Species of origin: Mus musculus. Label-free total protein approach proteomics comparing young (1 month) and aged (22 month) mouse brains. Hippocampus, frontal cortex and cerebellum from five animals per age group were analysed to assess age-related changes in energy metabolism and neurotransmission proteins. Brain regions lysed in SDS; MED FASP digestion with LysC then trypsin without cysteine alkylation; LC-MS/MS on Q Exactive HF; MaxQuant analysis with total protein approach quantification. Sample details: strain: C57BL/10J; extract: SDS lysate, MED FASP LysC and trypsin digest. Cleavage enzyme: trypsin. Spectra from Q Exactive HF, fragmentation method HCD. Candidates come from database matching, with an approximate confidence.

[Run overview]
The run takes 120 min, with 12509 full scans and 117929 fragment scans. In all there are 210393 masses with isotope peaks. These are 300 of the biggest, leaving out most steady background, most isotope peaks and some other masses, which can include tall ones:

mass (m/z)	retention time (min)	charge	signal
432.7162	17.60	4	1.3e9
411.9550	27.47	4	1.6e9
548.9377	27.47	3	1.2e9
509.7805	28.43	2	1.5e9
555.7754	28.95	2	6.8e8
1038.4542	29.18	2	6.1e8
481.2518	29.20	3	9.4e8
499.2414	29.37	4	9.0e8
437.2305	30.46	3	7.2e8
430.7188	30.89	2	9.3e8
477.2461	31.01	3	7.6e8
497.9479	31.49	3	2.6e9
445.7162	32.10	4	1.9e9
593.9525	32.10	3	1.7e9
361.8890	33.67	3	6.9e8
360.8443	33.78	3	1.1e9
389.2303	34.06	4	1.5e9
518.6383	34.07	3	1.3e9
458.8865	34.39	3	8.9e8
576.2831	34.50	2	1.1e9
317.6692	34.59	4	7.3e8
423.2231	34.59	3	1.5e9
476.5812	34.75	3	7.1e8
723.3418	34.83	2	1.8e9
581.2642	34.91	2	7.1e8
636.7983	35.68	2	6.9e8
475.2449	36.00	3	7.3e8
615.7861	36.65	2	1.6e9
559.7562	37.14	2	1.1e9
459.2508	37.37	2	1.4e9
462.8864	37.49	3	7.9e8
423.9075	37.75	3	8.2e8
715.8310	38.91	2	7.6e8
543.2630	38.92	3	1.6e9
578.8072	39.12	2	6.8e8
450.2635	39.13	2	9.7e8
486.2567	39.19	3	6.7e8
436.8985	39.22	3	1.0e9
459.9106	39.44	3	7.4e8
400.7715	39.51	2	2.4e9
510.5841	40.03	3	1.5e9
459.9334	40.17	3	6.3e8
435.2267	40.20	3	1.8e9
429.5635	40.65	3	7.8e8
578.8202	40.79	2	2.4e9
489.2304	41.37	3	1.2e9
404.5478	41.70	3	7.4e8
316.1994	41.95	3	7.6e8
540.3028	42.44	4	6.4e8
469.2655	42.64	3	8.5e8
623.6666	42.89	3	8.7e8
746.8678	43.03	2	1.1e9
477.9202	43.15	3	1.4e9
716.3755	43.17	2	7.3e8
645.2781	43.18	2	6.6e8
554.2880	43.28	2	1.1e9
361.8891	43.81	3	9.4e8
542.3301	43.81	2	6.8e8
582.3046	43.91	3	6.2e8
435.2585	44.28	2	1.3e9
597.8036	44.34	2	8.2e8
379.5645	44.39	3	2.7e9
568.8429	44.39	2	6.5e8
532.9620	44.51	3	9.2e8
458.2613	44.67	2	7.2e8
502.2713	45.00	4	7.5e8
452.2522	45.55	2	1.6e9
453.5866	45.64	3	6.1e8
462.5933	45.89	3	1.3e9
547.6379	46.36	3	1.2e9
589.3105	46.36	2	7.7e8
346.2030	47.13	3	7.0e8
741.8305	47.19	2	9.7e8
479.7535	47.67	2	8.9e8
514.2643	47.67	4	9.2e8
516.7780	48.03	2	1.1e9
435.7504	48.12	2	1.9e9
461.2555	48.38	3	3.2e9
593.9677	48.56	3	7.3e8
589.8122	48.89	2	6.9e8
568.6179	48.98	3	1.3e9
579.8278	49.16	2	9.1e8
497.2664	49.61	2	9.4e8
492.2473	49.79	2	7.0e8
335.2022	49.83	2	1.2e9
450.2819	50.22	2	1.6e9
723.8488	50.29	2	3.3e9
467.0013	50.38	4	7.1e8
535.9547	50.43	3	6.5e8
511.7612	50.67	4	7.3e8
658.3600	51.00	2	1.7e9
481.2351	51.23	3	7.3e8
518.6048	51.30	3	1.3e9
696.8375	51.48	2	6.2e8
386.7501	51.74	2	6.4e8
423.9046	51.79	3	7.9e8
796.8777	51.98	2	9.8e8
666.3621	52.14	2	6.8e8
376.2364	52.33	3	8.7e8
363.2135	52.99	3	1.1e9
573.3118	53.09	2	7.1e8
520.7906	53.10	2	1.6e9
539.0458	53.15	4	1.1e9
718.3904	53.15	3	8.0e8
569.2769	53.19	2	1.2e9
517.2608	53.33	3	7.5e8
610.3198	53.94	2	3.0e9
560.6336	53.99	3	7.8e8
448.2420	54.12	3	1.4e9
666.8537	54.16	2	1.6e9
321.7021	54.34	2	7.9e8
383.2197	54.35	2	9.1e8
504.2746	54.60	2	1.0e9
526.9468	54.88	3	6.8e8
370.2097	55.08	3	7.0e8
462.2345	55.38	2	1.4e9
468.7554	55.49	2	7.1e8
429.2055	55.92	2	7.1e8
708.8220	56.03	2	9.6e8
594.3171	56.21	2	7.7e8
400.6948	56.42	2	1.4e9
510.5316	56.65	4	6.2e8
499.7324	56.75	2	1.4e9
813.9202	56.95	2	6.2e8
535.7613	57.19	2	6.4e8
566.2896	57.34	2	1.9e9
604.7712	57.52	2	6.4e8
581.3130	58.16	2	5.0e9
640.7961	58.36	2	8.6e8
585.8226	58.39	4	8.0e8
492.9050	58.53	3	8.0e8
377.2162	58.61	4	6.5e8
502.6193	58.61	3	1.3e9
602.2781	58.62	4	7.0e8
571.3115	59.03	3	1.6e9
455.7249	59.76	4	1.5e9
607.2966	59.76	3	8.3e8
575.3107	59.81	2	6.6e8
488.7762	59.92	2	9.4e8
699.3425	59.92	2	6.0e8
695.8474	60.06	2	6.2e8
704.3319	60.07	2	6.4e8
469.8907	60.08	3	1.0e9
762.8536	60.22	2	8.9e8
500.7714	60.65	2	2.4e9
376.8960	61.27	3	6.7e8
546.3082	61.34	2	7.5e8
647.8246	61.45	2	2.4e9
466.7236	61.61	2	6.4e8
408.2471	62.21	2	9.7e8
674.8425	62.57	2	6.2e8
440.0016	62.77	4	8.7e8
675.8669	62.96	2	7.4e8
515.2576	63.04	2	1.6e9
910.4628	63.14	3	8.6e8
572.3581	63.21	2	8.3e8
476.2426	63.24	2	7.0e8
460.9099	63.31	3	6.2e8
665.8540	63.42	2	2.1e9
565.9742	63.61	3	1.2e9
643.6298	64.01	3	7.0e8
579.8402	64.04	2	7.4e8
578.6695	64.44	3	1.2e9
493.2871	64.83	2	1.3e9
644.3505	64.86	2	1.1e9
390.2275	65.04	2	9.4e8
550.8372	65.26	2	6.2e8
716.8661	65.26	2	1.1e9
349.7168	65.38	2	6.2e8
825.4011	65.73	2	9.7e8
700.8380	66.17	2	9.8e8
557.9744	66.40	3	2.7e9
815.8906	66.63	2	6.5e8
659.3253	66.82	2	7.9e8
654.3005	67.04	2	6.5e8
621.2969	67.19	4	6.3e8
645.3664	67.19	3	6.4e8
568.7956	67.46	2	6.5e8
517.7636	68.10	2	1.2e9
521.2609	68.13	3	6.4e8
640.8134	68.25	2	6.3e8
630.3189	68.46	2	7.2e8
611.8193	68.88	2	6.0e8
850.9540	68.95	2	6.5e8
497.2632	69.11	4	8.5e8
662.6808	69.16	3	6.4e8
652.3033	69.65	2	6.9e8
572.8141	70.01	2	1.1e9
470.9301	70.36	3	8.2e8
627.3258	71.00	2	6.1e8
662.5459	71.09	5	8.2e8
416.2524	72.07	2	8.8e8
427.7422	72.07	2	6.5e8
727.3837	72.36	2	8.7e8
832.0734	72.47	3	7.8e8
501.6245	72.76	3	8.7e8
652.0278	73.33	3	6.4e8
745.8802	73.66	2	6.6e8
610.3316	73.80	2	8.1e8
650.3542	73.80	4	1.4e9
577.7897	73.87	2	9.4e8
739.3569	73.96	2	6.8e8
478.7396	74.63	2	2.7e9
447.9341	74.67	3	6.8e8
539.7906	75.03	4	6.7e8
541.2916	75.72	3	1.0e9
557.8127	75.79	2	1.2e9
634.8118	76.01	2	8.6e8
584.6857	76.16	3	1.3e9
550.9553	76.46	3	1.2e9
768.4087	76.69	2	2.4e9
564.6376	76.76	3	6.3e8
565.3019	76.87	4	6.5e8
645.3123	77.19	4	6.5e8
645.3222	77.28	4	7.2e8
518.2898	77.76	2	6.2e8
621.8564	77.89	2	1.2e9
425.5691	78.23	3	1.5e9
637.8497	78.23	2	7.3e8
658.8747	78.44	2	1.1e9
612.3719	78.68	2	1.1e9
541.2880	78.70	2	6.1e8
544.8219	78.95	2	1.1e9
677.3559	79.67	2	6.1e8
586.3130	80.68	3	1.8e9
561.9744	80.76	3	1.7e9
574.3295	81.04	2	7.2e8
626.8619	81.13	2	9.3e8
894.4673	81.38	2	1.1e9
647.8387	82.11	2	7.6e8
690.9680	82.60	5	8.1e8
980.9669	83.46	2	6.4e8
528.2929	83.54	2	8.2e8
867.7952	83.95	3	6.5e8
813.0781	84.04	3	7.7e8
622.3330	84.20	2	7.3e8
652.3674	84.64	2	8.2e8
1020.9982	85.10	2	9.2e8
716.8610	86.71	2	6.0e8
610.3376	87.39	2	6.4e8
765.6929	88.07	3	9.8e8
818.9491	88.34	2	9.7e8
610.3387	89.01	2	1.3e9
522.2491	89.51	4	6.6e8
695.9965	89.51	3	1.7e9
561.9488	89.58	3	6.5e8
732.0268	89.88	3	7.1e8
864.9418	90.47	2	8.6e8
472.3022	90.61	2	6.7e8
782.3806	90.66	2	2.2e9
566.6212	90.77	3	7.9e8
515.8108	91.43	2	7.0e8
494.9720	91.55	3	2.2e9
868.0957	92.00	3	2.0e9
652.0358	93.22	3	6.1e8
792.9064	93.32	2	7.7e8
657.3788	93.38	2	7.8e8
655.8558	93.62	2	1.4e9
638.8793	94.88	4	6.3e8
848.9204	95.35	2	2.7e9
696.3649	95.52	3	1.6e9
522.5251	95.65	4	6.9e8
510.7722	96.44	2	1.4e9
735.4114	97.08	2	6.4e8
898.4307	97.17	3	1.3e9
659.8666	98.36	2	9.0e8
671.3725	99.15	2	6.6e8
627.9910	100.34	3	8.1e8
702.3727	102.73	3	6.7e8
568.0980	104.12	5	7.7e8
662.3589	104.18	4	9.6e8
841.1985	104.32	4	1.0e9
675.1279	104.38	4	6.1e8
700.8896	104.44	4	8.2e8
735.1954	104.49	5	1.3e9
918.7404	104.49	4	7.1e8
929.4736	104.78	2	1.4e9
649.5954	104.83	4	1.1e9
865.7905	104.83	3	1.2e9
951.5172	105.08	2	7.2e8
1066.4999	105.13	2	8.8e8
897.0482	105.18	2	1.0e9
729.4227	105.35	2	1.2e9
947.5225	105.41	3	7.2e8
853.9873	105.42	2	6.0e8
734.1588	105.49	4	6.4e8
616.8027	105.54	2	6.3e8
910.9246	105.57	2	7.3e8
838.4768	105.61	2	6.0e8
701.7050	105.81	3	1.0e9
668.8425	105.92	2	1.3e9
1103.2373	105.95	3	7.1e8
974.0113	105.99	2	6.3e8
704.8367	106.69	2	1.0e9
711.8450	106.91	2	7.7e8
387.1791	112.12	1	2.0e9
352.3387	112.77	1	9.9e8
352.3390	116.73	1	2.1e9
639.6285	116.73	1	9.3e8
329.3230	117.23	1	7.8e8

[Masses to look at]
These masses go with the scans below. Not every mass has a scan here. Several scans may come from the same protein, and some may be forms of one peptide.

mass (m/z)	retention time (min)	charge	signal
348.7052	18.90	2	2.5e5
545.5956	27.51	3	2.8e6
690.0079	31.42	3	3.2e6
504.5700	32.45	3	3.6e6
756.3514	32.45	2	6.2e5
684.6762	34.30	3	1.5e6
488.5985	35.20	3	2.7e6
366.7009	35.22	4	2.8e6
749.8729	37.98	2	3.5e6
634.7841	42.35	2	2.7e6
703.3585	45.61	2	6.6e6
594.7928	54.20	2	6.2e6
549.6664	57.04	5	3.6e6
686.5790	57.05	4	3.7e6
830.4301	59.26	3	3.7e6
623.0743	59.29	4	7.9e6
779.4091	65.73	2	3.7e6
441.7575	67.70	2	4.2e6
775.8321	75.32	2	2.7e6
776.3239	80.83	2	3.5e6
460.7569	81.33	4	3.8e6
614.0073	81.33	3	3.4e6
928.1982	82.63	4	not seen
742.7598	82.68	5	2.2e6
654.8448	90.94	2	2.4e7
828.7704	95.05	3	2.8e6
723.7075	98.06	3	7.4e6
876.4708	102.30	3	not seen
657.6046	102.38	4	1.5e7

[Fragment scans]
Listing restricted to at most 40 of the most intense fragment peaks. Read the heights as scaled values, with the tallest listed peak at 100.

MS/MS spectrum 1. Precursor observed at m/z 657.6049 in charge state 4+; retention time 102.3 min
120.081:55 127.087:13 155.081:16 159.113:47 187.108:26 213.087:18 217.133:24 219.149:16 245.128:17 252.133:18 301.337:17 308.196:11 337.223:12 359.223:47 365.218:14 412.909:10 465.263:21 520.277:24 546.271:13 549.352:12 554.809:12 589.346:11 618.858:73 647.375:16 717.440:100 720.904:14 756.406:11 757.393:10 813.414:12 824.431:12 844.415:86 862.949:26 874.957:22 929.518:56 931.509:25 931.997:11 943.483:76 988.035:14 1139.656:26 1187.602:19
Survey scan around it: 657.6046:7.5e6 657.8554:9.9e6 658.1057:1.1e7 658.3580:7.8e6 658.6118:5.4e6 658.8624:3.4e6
Peak assignments:
immonium F: 120.081
int(GP-CO): 127.087
int(GP): 155.081
a2: 159.113
b2: 187.108
int(PD): 213.087
y3-NH3^2: 217.133
int(PF): 245.128
int(GPP): 252.133
int(PPL): 308.196
y6^2: 359.223
int(GPPL): 365.218
y11^3: 412.909
y8^2: 465.263
int(PPLPD): 520.277
int(PFFGP): 546.271
y4: 549.352
y11^2: 618.858
y12^2: 647.375
y6: 717.440
y13^2: 720.904
b8: 844.415
y8: 929.518
b9: 943.483
y10: 1139.656
b11: 1187.602
ID: VSVTARDDVPFFGPPLPDPAVFRK [0.90]

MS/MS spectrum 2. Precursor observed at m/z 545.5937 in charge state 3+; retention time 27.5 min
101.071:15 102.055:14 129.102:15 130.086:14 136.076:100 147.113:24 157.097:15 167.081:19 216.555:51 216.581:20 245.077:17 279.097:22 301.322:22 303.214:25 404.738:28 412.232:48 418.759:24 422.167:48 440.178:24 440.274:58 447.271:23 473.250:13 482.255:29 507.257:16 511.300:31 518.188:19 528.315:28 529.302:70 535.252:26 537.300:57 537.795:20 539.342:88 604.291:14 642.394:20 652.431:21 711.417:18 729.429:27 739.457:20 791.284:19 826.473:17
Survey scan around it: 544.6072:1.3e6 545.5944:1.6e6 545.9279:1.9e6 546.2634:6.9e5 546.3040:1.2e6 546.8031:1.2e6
Peak assignments:
a1: 101.071
immonium E: 102.055
y1-H2O: 129.102
y1-NH3: 130.086
immonium Y: 136.076
y1: 147.113
y2: 303.214
y3: 440.274
b4-H2O: 518.188
y4: 539.342
y5: 652.431
y6: 739.457
b7-H2O: 791.284
ID: QEYDESGSSIVHRK [0.75]

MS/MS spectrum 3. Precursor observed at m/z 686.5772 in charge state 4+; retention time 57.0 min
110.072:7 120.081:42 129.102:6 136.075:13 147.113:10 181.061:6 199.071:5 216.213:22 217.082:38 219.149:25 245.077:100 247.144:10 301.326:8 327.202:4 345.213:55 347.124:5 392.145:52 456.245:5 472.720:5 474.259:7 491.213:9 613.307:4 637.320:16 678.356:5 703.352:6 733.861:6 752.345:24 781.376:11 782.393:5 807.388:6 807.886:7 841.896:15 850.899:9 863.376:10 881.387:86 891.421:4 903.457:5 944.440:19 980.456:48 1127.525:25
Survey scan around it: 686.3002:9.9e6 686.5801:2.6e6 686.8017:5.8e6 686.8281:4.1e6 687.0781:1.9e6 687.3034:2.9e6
Peak assignments:
immonium H: 110.072
immonium F: 120.081
y1-H2O: 129.102
immonium Y: 136.075
y1: 147.113
y7^2: 472.720
b12^2: 613.307
b7: 703.352
b15-H2O^2: 733.861
y6: 781.376
b16^2: 807.388
b16^2 isotope: 807.886
b17-H2O^2: 841.896
b17^2: 850.899
b18-H2O^2: 891.421
b9: 903.457
y7: 944.440
ID: GFRGGLDVTHGQTGTESVYCNFRNK [0.90]

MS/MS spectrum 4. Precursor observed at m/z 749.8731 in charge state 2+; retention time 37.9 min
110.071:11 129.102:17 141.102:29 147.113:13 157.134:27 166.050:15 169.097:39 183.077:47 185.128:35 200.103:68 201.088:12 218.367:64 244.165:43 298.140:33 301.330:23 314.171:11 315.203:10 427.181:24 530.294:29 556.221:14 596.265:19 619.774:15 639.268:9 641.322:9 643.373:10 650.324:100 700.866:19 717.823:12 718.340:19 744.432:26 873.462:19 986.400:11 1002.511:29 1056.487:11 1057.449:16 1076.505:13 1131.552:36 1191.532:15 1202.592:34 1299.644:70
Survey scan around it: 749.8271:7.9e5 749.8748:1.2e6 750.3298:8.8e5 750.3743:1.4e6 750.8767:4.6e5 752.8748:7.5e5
Peak assignments:
y1-H2O: 129.102
int(PA-CO): 141.102
y1: 147.113
int(PA): 169.097
b2-NH3: 183.077
b2: 200.103
int(AE): 201.088
y2: 244.165
int(PAE): 298.140
y3: 315.203
int(PAEE): 427.181
y5: 530.294
y12-H2O^2: 641.322
y6: 643.373
y12^2: 650.324
y7: 744.432
y8: 873.462
y9: 1002.511
b10: 1056.487
y10: 1131.552
y11: 1202.592
y12: 1299.644
ID: AQPAEEETLSQAPK [0.99]

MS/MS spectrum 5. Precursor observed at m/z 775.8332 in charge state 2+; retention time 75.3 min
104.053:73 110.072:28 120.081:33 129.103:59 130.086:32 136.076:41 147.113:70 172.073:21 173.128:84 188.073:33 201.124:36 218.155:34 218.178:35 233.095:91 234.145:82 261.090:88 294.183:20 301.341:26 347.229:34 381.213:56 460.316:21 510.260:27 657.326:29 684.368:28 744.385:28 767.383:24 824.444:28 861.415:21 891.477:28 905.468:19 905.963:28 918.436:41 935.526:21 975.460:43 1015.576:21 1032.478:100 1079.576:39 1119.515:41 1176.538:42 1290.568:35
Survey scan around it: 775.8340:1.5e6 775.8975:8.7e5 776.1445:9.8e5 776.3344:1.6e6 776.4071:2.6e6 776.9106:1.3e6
Peak assignments:
immonium M: 104.053
immonium F: 120.081
y1-H2O: 129.103
y1-NH3: 130.086
y1: 147.113
int(NG): 172.073
a2: 233.095
b2: 261.090
y2: 294.183
y3: 381.213
y4: 510.260
y5: 657.326
y7: 861.415
y8: 918.436
y9: 975.460
y10: 1032.478
y11: 1119.515
y12: 1176.538
y13: 1290.568
ID: MENGSGGGGFFESFK [0.99]

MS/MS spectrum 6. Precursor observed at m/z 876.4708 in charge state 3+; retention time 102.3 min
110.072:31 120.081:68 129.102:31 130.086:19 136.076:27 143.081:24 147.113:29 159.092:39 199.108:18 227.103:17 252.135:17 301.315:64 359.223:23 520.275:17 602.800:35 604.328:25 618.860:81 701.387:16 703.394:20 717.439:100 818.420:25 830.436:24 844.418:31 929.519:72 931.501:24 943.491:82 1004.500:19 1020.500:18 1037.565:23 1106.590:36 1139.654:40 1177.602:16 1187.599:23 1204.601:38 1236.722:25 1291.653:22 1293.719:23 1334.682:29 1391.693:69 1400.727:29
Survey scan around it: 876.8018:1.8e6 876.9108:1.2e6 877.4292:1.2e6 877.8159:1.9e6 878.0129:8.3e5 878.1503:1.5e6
The same neutral mass as scan 1, at another charge and at about the same time. Shared peaks include that scan's b8, b9, b11, y6, y6^2, y8, y10 and y11^2.
Peak assignments:
immonium F: 120.081
y1-H2O: 129.102
y1-NH3: 130.086
y1: 147.113
int(GPP): 252.135
y6^2: 359.223
int(PPLPD): 520.275
y11^2: 618.860
y6: 717.439
b8: 844.418
y8: 929.519
b9: 943.491
b19^2: 1004.500
y10: 1139.654
b11: 1187.599
y11: 1236.722
y12: 1293.719
b12: 1334.682
b13: 1391.693
ID: VSVTARDDVPFFGPPLPDPAVFRK [0.90]

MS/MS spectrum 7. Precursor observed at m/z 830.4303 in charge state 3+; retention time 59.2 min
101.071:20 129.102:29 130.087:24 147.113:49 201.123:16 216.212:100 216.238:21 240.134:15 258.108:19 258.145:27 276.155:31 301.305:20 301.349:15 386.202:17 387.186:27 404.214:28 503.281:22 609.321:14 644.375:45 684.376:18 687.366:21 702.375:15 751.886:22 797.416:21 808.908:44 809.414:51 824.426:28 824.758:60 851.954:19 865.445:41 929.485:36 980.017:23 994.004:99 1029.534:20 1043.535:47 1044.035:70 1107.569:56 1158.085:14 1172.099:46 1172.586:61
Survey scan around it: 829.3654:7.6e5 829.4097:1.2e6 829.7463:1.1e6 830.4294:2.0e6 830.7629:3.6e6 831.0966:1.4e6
Peak assignments:
immonium Q: 101.071
y1-H2O: 129.102
y1-NH3: 130.087
y1: 147.113
int(QE): 258.108
y2-H2O: 258.145
y2: 276.155
y3-H2O: 386.202
y3-NH3: 387.186
y3: 404.214
y4: 503.281
b14^2: 687.366
b15^2: 751.886
b16^2: 808.908
b16^2 isotope: 809.414
prec-H2O^3: 824.426
prec-NH3^3: 824.758
b17^2: 865.445
b18^2: 929.485
b19^2: 994.004
b20^2: 1043.535
b20^2 isotope: 1044.035
b21^2: 1107.569
b22^2: 1172.099
ID: SGPFGSRRSSAIGIENIQEVQEK [0.90]

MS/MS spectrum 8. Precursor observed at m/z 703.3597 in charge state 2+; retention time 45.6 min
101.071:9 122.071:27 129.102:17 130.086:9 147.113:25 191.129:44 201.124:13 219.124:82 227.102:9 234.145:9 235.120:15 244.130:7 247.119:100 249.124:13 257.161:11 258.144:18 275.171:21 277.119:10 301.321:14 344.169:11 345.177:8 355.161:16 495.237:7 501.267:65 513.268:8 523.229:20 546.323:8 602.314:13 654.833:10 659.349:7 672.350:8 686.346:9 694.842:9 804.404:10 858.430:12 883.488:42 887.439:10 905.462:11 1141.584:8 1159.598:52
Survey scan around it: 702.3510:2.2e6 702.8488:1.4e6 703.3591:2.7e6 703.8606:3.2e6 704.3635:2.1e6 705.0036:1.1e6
Peak assignments: -
ID: unknown

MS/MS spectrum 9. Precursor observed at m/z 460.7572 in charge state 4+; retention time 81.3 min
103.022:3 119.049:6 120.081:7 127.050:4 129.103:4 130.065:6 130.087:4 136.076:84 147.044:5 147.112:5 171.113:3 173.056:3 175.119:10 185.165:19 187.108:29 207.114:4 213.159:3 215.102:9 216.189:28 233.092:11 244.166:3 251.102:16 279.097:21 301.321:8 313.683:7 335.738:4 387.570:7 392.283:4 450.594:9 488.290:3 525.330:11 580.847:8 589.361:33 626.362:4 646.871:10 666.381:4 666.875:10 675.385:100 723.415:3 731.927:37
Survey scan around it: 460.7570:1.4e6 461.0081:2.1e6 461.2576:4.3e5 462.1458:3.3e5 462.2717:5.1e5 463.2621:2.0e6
Peak assignments:
immonium Y: 136.076
int(IG): 171.113
int(GD): 173.056
y1: 175.119
int(VI-CO): 185.165
int(DV-CO): 187.108
int(VI): 213.159
int(DV): 215.102
a2: 251.102
b2: 279.097
y5^2: 335.738
y6^2: 392.283
y11^3: 450.594
y12^3: 488.290
y8^2: 525.330
y9-NH3^2: 580.847
y9^2: 589.361
y10^2: 646.871
y11-H2O^2: 666.381
y11-NH3^2: 666.875
y11^2: 675.385
y12-NH3^2: 723.415
y12^2: 731.927
ID: YDVIGDQEHLRLLLR [0.99]

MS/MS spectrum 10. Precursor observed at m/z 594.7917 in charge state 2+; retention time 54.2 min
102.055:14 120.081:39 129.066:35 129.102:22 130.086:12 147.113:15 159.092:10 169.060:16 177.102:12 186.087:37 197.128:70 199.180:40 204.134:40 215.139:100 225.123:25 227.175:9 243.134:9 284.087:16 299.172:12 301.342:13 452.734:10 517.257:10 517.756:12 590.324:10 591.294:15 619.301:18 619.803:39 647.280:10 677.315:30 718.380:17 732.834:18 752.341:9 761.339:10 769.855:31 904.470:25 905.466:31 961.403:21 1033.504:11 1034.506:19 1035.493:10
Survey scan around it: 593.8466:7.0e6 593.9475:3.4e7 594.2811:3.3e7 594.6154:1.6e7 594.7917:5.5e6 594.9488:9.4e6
Peak assignments:
immonium E: 102.055
y1-H2O: 129.102
y1-NH3: 130.086
y1: 147.113
a2: 199.180
b2: 227.175
y5: 647.280
y8: 961.403
ID: LINAEYACYK as its M+1 isotope [0.50]

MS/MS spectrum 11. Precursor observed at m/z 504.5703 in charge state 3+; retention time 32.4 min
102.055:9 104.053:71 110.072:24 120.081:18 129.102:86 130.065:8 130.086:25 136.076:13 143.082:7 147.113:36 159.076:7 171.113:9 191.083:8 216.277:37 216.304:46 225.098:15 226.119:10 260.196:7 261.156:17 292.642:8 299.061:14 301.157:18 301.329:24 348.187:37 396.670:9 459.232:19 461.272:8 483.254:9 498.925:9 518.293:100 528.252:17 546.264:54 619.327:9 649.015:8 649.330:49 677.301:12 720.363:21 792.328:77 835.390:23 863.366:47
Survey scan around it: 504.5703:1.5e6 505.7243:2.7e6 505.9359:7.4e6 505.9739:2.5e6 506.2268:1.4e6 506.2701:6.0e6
Peak assignments:
immonium M: 104.053
y1-H2O: 129.102
y1-NH3: 130.086
y1: 147.113
int(GL): 171.113
y2: 261.156
y3: 348.187
b7^2: 396.670
b4: 459.232
y4: 461.272
y5: 518.293
b5-H2O: 528.252
b5: 546.264
y6: 649.330
b6: 677.301
y7: 720.363
b7: 792.328
y8: 835.390
b8: 863.366
ID: SRSQSMDAMGLSNK [0.99]

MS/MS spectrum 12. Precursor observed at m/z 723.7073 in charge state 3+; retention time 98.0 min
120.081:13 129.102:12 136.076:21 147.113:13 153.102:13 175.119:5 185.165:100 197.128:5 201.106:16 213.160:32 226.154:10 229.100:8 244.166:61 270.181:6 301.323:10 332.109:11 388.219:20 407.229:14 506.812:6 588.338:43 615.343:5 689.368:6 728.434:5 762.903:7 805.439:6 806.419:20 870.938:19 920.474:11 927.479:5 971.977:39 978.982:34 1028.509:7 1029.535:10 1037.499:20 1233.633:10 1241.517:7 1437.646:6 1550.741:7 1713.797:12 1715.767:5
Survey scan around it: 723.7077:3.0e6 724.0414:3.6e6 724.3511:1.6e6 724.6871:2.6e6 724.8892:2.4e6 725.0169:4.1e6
Peak assignments:
immonium F: 120.081
y1-H2O: 129.102
immonium Y: 136.076
y1: 147.113
a2: 185.165
int(PV): 197.128
b2: 213.160
y2-H2O: 226.154
y2: 244.166
y3: 407.229
y13^2: 805.439
y15^2: 927.479
y16^2: 978.982
y17^2: 1028.509
b13: 1550.741
ID: LVCEDVNVDRFYPVLYPK [0.90]

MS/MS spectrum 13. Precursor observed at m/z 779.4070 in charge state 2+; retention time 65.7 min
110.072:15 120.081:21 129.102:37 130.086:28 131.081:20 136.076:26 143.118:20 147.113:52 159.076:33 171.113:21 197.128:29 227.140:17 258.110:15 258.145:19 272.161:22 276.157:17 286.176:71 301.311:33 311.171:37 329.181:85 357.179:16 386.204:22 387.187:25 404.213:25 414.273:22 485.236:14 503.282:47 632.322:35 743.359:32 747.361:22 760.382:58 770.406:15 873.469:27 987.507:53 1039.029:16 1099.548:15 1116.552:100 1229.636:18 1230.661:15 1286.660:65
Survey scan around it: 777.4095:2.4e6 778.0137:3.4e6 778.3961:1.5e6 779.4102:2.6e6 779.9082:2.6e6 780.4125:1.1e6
Compared with scan 7, the neutral mass is about 931.47 Da lighter. Recurring here: that scan's y1, y2, y3 and y4.
Peak assignments:
y1-H2O: 129.102
y1-NH3: 130.086
a2: 131.081
int(IG-CO): 143.118
y1: 147.113
b2: 159.076
int(IG): 171.113
int(QE): 258.110
y2-H2O: 258.145
b3: 272.161
y2: 276.157
b4-H2O: 311.171
b4: 329.181
int(IEN): 357.179
y3-H2O: 386.204
y3-NH3: 387.187
y3: 404.213
int(ENIQ): 485.236
y4: 503.282
y5: 632.322
y6-NH3: 743.359
y6: 760.382
prec-H2O^2: 770.406
y7: 873.469
y8: 987.507
y9: 1116.552
y10: 1229.636
y11: 1286.660
ID: SAIGIENIQEVQEK [0.99]

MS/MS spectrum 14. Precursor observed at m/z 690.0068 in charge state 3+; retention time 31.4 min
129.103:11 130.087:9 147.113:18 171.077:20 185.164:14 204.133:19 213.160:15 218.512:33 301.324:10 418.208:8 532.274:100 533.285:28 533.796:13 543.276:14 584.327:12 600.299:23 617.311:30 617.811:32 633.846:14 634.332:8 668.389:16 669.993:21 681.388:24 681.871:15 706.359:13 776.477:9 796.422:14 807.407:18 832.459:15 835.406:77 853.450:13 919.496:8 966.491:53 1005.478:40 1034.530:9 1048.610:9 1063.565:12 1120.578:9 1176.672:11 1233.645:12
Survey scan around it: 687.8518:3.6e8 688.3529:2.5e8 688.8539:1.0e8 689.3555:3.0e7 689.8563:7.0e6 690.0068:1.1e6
Peak assignments:
y1-H2O: 129.103
y1-NH3: 130.087
y1: 147.113
int(P[+15.9949]G): 171.077
b9^2: 418.208
y11^2: 532.274
y5: 543.276
y6: 600.299
y13^2: 617.311
y13^2 isotope: 617.811
b8: 706.359
y8: 796.422
a9: 807.407
b9: 835.406
y9: 853.450
y10: 966.491
b11: 1005.478
ID: AGPRGPP[+15.9949]GEP[+15.9949]GPP[+15.9949]GPVGPP[+15.9949]GEK [0.30]

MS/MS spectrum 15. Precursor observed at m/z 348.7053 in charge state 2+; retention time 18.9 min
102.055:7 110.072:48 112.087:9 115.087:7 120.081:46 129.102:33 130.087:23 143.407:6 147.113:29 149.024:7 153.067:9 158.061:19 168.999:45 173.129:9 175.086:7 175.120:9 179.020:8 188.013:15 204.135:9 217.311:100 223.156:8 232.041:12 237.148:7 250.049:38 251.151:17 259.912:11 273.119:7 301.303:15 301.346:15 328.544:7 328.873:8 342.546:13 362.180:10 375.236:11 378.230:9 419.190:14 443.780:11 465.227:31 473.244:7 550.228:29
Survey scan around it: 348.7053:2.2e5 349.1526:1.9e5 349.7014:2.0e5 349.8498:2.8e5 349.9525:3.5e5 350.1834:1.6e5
Peak assignments: -
ID: no reliable match

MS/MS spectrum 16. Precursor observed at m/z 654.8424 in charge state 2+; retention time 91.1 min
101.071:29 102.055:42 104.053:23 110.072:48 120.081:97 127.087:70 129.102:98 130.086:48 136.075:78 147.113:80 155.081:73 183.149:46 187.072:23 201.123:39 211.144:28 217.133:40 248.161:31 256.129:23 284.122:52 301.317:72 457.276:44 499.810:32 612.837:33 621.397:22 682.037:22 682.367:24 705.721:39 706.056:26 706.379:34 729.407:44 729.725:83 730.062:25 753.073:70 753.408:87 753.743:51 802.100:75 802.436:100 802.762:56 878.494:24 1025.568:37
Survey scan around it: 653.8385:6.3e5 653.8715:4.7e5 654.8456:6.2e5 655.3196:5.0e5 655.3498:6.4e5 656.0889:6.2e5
Peak assignments:
immonium Q: 101.071
immonium E: 102.055
immonium F: 120.081
a2: 127.087
y1-H2O: 129.102
y1-NH3: 130.086
y1: 147.113
b2: 155.081
y2: 248.161
a3: 256.129
b3: 284.122
y5: 621.397
y7: 878.494
y8: 1025.568
ID: GPEFQEFLLTK [0.99]

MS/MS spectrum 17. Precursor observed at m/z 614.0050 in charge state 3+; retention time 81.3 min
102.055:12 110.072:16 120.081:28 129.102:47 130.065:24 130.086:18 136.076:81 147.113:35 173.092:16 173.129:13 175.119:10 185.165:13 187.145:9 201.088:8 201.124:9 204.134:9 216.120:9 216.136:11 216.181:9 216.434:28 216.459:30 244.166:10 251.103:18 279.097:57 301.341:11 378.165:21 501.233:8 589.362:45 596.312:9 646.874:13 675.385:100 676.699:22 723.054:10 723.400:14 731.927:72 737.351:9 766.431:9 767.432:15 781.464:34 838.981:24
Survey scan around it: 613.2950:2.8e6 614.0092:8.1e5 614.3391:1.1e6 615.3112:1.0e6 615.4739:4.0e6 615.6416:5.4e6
The same neutral mass as scan 9, in a different charge state and at about the same time. Recurring here: scan 9's b2, y1, y9^2, y10^2, y11^2 and y12^2.
Peak assignments:
immonium E: 102.055
immonium H: 110.072
immonium Y: 136.076
y1: 175.119
a2: 251.103
b2: 279.097
b3: 378.165
y9^2: 589.362
y10^2: 646.874
y11^2: 675.385
y12^2: 731.927
y13^2: 781.464
y14^2: 838.981
ID: YDVIGDQEHLRLLLR [0.99]

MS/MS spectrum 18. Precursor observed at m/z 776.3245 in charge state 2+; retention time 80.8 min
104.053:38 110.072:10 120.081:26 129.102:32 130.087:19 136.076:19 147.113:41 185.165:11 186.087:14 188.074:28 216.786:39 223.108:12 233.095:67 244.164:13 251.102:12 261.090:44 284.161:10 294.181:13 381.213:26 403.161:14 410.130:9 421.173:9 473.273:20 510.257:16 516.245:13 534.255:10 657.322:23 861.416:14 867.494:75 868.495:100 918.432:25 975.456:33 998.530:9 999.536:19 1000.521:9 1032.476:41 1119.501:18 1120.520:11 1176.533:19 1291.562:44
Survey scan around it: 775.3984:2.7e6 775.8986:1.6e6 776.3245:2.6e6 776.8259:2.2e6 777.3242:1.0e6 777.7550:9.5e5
Against scan 5, this peptide measures about 0.98 Da heavier. Shared peaks include scan 5's y4, y5, y7, y8, y9, y10, y11 and y12. Moved by the same mass: that scan's y13 to 1291.562.
Peak assignments:
immonium M: 104.053
immonium F: 120.081
y1-H2O: 129.102
y1-NH3: 130.087
y1: 147.113
a2: 233.095
b2: 261.090
y2: 294.181
y3: 381.213
y4: 510.257
y5: 657.322
y7: 861.416
y8: 918.432
y9: 975.456
y10: 1032.476
y11: 1119.501
y12: 1176.533
y13: 1291.562
ID: MEN[+0.9840]GSGGGGFFESFK [0.99]

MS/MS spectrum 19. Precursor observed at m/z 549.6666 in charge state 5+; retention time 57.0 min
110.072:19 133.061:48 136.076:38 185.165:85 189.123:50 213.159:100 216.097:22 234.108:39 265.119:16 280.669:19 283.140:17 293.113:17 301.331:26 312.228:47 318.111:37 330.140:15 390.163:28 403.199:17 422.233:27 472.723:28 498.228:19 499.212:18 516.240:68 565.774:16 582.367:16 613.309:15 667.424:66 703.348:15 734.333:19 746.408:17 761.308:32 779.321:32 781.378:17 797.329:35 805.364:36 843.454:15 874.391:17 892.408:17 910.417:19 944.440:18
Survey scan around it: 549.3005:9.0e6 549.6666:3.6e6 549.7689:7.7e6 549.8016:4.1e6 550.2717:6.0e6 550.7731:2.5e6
Peak assignments:
immonium H: 110.072
immonium Y: 136.076
y7^2: 472.723
y9^2: 565.774
b12^2: 613.309
b7: 703.348
y6: 781.378
y7: 944.440
ID: GFRGGLDVTHGQTGTESVYCNFRNK as its M+1 isotope [0.60]

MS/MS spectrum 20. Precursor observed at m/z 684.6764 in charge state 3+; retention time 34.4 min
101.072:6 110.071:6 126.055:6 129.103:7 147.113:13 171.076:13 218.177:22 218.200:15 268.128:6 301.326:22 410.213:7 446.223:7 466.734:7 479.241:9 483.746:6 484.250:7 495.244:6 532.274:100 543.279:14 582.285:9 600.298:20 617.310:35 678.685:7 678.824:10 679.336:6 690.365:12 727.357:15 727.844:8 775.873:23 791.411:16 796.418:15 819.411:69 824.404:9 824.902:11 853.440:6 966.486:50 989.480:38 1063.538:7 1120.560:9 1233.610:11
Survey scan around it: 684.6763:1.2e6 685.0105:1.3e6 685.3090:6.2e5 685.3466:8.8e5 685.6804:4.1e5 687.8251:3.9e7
Peak assignments:
a2: 101.072
y1-H2O: 129.103
y1: 147.113
int(P[+15.9949]G): 171.076
int(P[+15.9949]GP): 268.128
b9^2: 410.213
y4: 446.223
b10^2: 466.734
y10^2: 483.746
y10^2 isotope: 484.250
b11^2: 495.244
y11^2: 532.274
y5: 543.279
y6-H2O: 582.285
y6: 600.298
y13^2: 617.310
b8: 690.365
a9: 791.411
y8: 796.418
b9: 819.411
y9: 853.440
y10: 966.486
b11: 989.480
y11: 1063.538
y12: 1120.560
y13: 1233.610
ID: AGPRGPPGEP[+15.9949]GPP[+15.9949]GPVGPP[+15.9949]GEK [0.75]

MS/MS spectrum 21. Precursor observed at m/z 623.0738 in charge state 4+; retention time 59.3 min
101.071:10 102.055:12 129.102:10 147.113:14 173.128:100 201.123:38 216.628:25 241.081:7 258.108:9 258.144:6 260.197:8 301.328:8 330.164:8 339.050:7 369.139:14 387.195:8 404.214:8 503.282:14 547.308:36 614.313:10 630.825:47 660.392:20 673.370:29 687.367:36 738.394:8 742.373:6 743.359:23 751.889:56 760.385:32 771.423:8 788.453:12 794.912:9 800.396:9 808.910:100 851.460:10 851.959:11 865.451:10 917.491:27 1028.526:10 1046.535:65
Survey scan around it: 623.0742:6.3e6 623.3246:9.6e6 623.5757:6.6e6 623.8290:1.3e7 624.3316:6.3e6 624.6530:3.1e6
The same neutral mass as scan 7, at another charge and at about the same time. The peaks in common include that scan's b14^2, b15^2, b16^2, b17^2, y1, y3 and y4.
Peak assignments:
immonium Q: 101.071
immonium E: 102.055
y1-H2O: 129.102
y1: 147.113
int(QE): 258.108
y2-H2O: 258.144
y3: 404.214
y4: 503.282
y5-H2O: 614.313
b13^2: 630.825
b14^2: 687.367
y6-H2O: 742.373
y6-NH3: 743.359
b15^2: 751.889
y6: 760.385
b16-NH3^2: 800.396
b16^2: 808.910
b17^2: 865.451
ID: SGPFGSRRSSAIGIENIQEVQEK [0.90]

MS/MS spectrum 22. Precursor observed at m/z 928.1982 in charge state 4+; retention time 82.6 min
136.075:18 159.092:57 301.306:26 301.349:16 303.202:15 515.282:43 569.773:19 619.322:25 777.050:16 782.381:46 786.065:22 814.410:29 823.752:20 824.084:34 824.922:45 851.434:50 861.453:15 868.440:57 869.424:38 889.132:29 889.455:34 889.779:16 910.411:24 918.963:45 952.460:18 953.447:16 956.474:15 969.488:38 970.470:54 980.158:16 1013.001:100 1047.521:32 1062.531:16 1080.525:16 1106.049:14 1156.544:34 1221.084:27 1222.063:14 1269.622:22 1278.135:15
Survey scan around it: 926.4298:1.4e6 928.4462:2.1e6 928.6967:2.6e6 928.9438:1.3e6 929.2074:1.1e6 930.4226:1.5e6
Peak assignments:
immonium Y: 136.075
immonium W: 159.092
y3: 303.202
y5: 515.282
b9-H2O^2: 569.773
b5: 619.322
b6: 782.381
y17^2: 824.922
y18^2: 868.440
b7: 869.424
y19^2: 918.963
b8-H2O: 952.460
b8-NH3: 953.447
y20^2: 969.488
b8: 970.470
y21^2: 1013.001
y22^2: 1062.531
y23^2: 1106.049
b9: 1156.544
y25^2: 1221.084
b10: 1269.622
ID: RDSFLYSTWLDDSVSTTSGGSSPGLTRSPHPDVGK [0.90]

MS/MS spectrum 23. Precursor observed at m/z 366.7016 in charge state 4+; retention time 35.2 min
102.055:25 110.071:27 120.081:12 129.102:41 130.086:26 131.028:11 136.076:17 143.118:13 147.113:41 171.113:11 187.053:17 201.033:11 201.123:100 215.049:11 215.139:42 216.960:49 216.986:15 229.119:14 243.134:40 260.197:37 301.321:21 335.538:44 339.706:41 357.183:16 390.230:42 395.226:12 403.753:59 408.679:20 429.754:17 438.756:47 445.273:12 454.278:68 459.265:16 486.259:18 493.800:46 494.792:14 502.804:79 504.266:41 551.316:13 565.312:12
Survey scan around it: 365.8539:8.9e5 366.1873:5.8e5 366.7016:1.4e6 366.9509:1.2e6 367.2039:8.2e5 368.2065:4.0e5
Peak assignments:
immonium E: 102.055
y1-H2O: 129.102
y1-NH3: 130.086
immonium Y: 136.076
y1: 147.113
a2: 215.139
b2: 243.134
y8^3: 335.538
y6^2: 403.753
y7-H2O^2: 445.273
y7^2: 454.278
y8-H2O^2: 493.800
y8^2: 502.804
y9-NH3^2: 551.316
ID: LECNPTARIYRK [0.90]

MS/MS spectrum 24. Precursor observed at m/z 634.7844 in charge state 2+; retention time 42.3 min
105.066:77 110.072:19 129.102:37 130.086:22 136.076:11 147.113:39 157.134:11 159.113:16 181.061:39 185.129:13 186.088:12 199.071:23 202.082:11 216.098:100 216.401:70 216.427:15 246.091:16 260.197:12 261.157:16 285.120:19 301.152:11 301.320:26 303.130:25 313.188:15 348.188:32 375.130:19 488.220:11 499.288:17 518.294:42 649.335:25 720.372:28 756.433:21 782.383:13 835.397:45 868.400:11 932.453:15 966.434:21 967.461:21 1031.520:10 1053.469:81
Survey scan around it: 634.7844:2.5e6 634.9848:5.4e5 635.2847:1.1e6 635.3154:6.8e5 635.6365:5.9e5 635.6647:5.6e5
Relative to scan 11, the neutral mass is about 243.13 Da lighter. Recurring here: scan 11's y1, y2, y3, y5, y6, y7 and y8. Shifted by that mass: that scan's b4 to 216.098 (b2 here), b5 to 303.130 (b3 here).
Peak assignments:
y1-H2O: 129.102
y1-NH3: 130.086
y1: 147.113
b2-NH3: 199.071
int(SN): 202.082
b2: 216.098
y2: 261.157
b3-H2O: 285.120
b3: 303.130
y3: 348.188
int(DAMG): 375.130
y5: 518.294
y6: 649.335
y7: 720.372
y8: 835.397
y9: 966.434
y10: 1053.469
ID: SQSMDAMGLSNK [0.99]

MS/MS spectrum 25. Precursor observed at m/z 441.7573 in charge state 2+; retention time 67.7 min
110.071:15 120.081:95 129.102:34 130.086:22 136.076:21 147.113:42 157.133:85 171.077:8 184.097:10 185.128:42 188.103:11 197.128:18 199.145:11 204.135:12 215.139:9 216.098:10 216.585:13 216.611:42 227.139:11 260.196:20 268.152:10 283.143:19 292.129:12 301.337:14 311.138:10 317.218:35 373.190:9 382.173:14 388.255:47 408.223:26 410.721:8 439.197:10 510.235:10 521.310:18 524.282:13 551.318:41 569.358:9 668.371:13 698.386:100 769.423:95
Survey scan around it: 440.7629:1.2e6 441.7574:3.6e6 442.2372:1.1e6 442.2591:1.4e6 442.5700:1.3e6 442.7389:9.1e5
Peak assignments:
immonium F: 120.081
y1-H2O: 129.102
y1-NH3: 130.086
immonium Y: 136.076
y1: 147.113
a2: 157.133
b2: 185.128
y2: 260.196
int(FY-CO): 283.143
int(YAG): 292.129
int(FY): 311.138
y3: 317.218
int(AFY): 382.173
y4: 388.255
int(FYAG): 439.197
y5: 551.318
y6: 698.386
y7: 769.423
ID: IAFYAGLK [0.99]

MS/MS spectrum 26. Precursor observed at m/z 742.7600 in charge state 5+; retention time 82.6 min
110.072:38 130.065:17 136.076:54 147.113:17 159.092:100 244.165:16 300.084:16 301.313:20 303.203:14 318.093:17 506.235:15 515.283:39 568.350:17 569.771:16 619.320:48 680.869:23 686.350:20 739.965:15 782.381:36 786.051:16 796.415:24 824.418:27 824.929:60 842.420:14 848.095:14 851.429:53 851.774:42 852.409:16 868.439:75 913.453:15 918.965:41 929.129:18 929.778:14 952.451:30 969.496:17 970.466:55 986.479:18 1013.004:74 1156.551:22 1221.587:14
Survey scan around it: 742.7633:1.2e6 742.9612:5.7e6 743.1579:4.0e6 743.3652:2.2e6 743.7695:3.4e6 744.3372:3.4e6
The same neutral mass as scan 22, in a different charge state and at about the same time. Shared peaks include that scan's b9, y3, y5, y17^2, y18^2, y19^2, y20^2 and y21^2.
Peak assignments:
immonium H: 110.072
immonium Y: 136.076
y1: 147.113
immonium W: 159.092
int(DDS-H2O): 300.084
y3: 303.203
int(DDS): 318.093
b4: 506.235
y5: 515.283
b9-H2O^2: 569.771
b5: 619.320
y13^2: 680.869
b6: 782.381
y16^2: 796.415
y17^2: 824.929
y18^2: 868.439
y19^2: 918.965
b8-H2O: 952.451
y20^2: 969.496
b8: 970.466
y21^2: 1013.004
b9: 1156.551
ID: RDSFLYSTWLDDSVSTTSGGSSPGLTRSPHPDVGK [0.90]

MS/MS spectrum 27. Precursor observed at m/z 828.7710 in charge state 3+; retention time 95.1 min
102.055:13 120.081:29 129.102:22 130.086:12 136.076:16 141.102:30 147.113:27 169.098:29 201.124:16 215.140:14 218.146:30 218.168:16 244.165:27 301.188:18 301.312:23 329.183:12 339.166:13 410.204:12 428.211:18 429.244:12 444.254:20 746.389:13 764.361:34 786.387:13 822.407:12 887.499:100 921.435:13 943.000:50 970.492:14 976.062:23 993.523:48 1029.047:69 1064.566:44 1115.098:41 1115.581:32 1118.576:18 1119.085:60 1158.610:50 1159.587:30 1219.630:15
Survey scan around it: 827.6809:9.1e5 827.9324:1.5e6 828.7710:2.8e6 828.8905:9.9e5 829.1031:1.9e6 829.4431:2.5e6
Peak assignments:
immonium F: 120.081
y1-H2O: 129.102
y1-NH3: 130.086
a2: 141.102
y1: 147.113
b2: 169.098
int(SL): 201.124
y2: 244.165
y3: 301.188
int(QSL): 329.183
b4-H2O: 339.166
b5-H2O: 410.204
b5: 428.211
y4: 429.244
y8^2: 444.254
y8: 887.499
y17^2: 943.000
y18^2: 993.523
y19^2: 1029.047
y20^2: 1064.566
y21^2: 1115.098
y22^2: 1158.610
ID: APSTAATPDRGLMQSLPTFIQGPK [0.90]

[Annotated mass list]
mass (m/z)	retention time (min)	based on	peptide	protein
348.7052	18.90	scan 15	unlabelled	-
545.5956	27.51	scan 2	QEYDESGSSIVHRK (uncertain)	-
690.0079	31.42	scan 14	AGPRGPP[+15.9949]GEP[+15.9949]GPP[+15.9949]GPVGPP[+15.9949]GEK (only a guess)	C1ql3, if the peptide is right
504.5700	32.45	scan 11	SRSQSMDAMGLSNK	Rap1gap
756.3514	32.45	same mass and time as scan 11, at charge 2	SRSQSMDAMGLSNK	Rap1gap
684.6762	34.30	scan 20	AGPRGPPGEP[+15.9949]GPP[+15.9949]GPVGPP[+15.9949]GEK (uncertain)	C1ql3, if the peptide is right
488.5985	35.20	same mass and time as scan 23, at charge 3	LECNPTARIYRK	Rap1gap
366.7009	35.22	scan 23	LECNPTARIYRK	Rap1gap
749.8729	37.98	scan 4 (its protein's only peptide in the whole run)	AQPAEEETLSQAPK	Arhgef25 (rests on one peptide)
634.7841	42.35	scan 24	SQSMDAMGLSNK	Rap1gap
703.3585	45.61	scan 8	unlabelled	-
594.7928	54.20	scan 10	LINAEYACYK as its M+1 isotope (uncertain)	Rap1gap, if the peptide is right
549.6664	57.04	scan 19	GFRGGLDVTHGQTGTESVYCNFRNK as its M+1 isotope (uncertain)	Rap1gap, if the peptide is right
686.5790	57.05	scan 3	GFRGGLDVTHGQTGTESVYCNFRNK	Rap1gap
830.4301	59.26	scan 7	SGPFGSRRSSAIGIENIQEVQEK	Rap1gap
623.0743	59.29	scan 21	SGPFGSRRSSAIGIENIQEVQEK	Rap1gap
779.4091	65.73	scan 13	SAIGIENIQEVQEK	Rap1gap
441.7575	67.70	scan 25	IAFYAGLK	C1ql3
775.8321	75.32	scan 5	MENGSGGGGFFESFK	Rap1gap
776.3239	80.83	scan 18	MEN[+0.9840]GSGGGGFFESFK	Rap1gap
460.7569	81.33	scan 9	YDVIGDQEHLRLLLR	Rap1gap
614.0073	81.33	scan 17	YDVIGDQEHLRLLLR	Rap1gap
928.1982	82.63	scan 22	RDSFLYSTWLDDSVSTTSGGSSPGLTRSPHPDVGK	Rap1gap
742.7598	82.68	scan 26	RDSFLYSTWLDDSVSTTSGGSSPGLTRSPHPDVGK	Rap1gap
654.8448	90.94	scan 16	GPEFQEFLLTK	Rap1gap
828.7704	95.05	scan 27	APSTAATPDRGLMQSLPTFIQGPK	C1ql3
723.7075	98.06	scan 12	LVCEDVNVDRFYPVLYPK	Rap1gap
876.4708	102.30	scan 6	VSVTARDDVPFFGPPLPDPAVFRK	Rap1gap
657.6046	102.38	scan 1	VSVTARDDVPFFGPPLPDPAVFRK	Rap1gap

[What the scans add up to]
- Scans 1, 3, 5, 6, 7, 9, 11, 12, 13, 16, 17, 18, 21, 22, 23, 24 and 26: 12 peptides of Rap1 GTPase-activating protein 1 (Rap1gap, A2ALS5). These scans cover residues 81-92, 118-132, 159-176, 238-262, 334-368, 418-432, 437-450, 490-512 and 604-638 of its 663 residues. Scans 10 and 19 may belong here too.
- Scans 25 and 27: 2 peptides of Complement C1q-like protein 3 (C1ql3, Q9ESN4). These scans cover residues 40-63 and 127-134 of its 255 residues. Scans 14 and 20 may belong here too.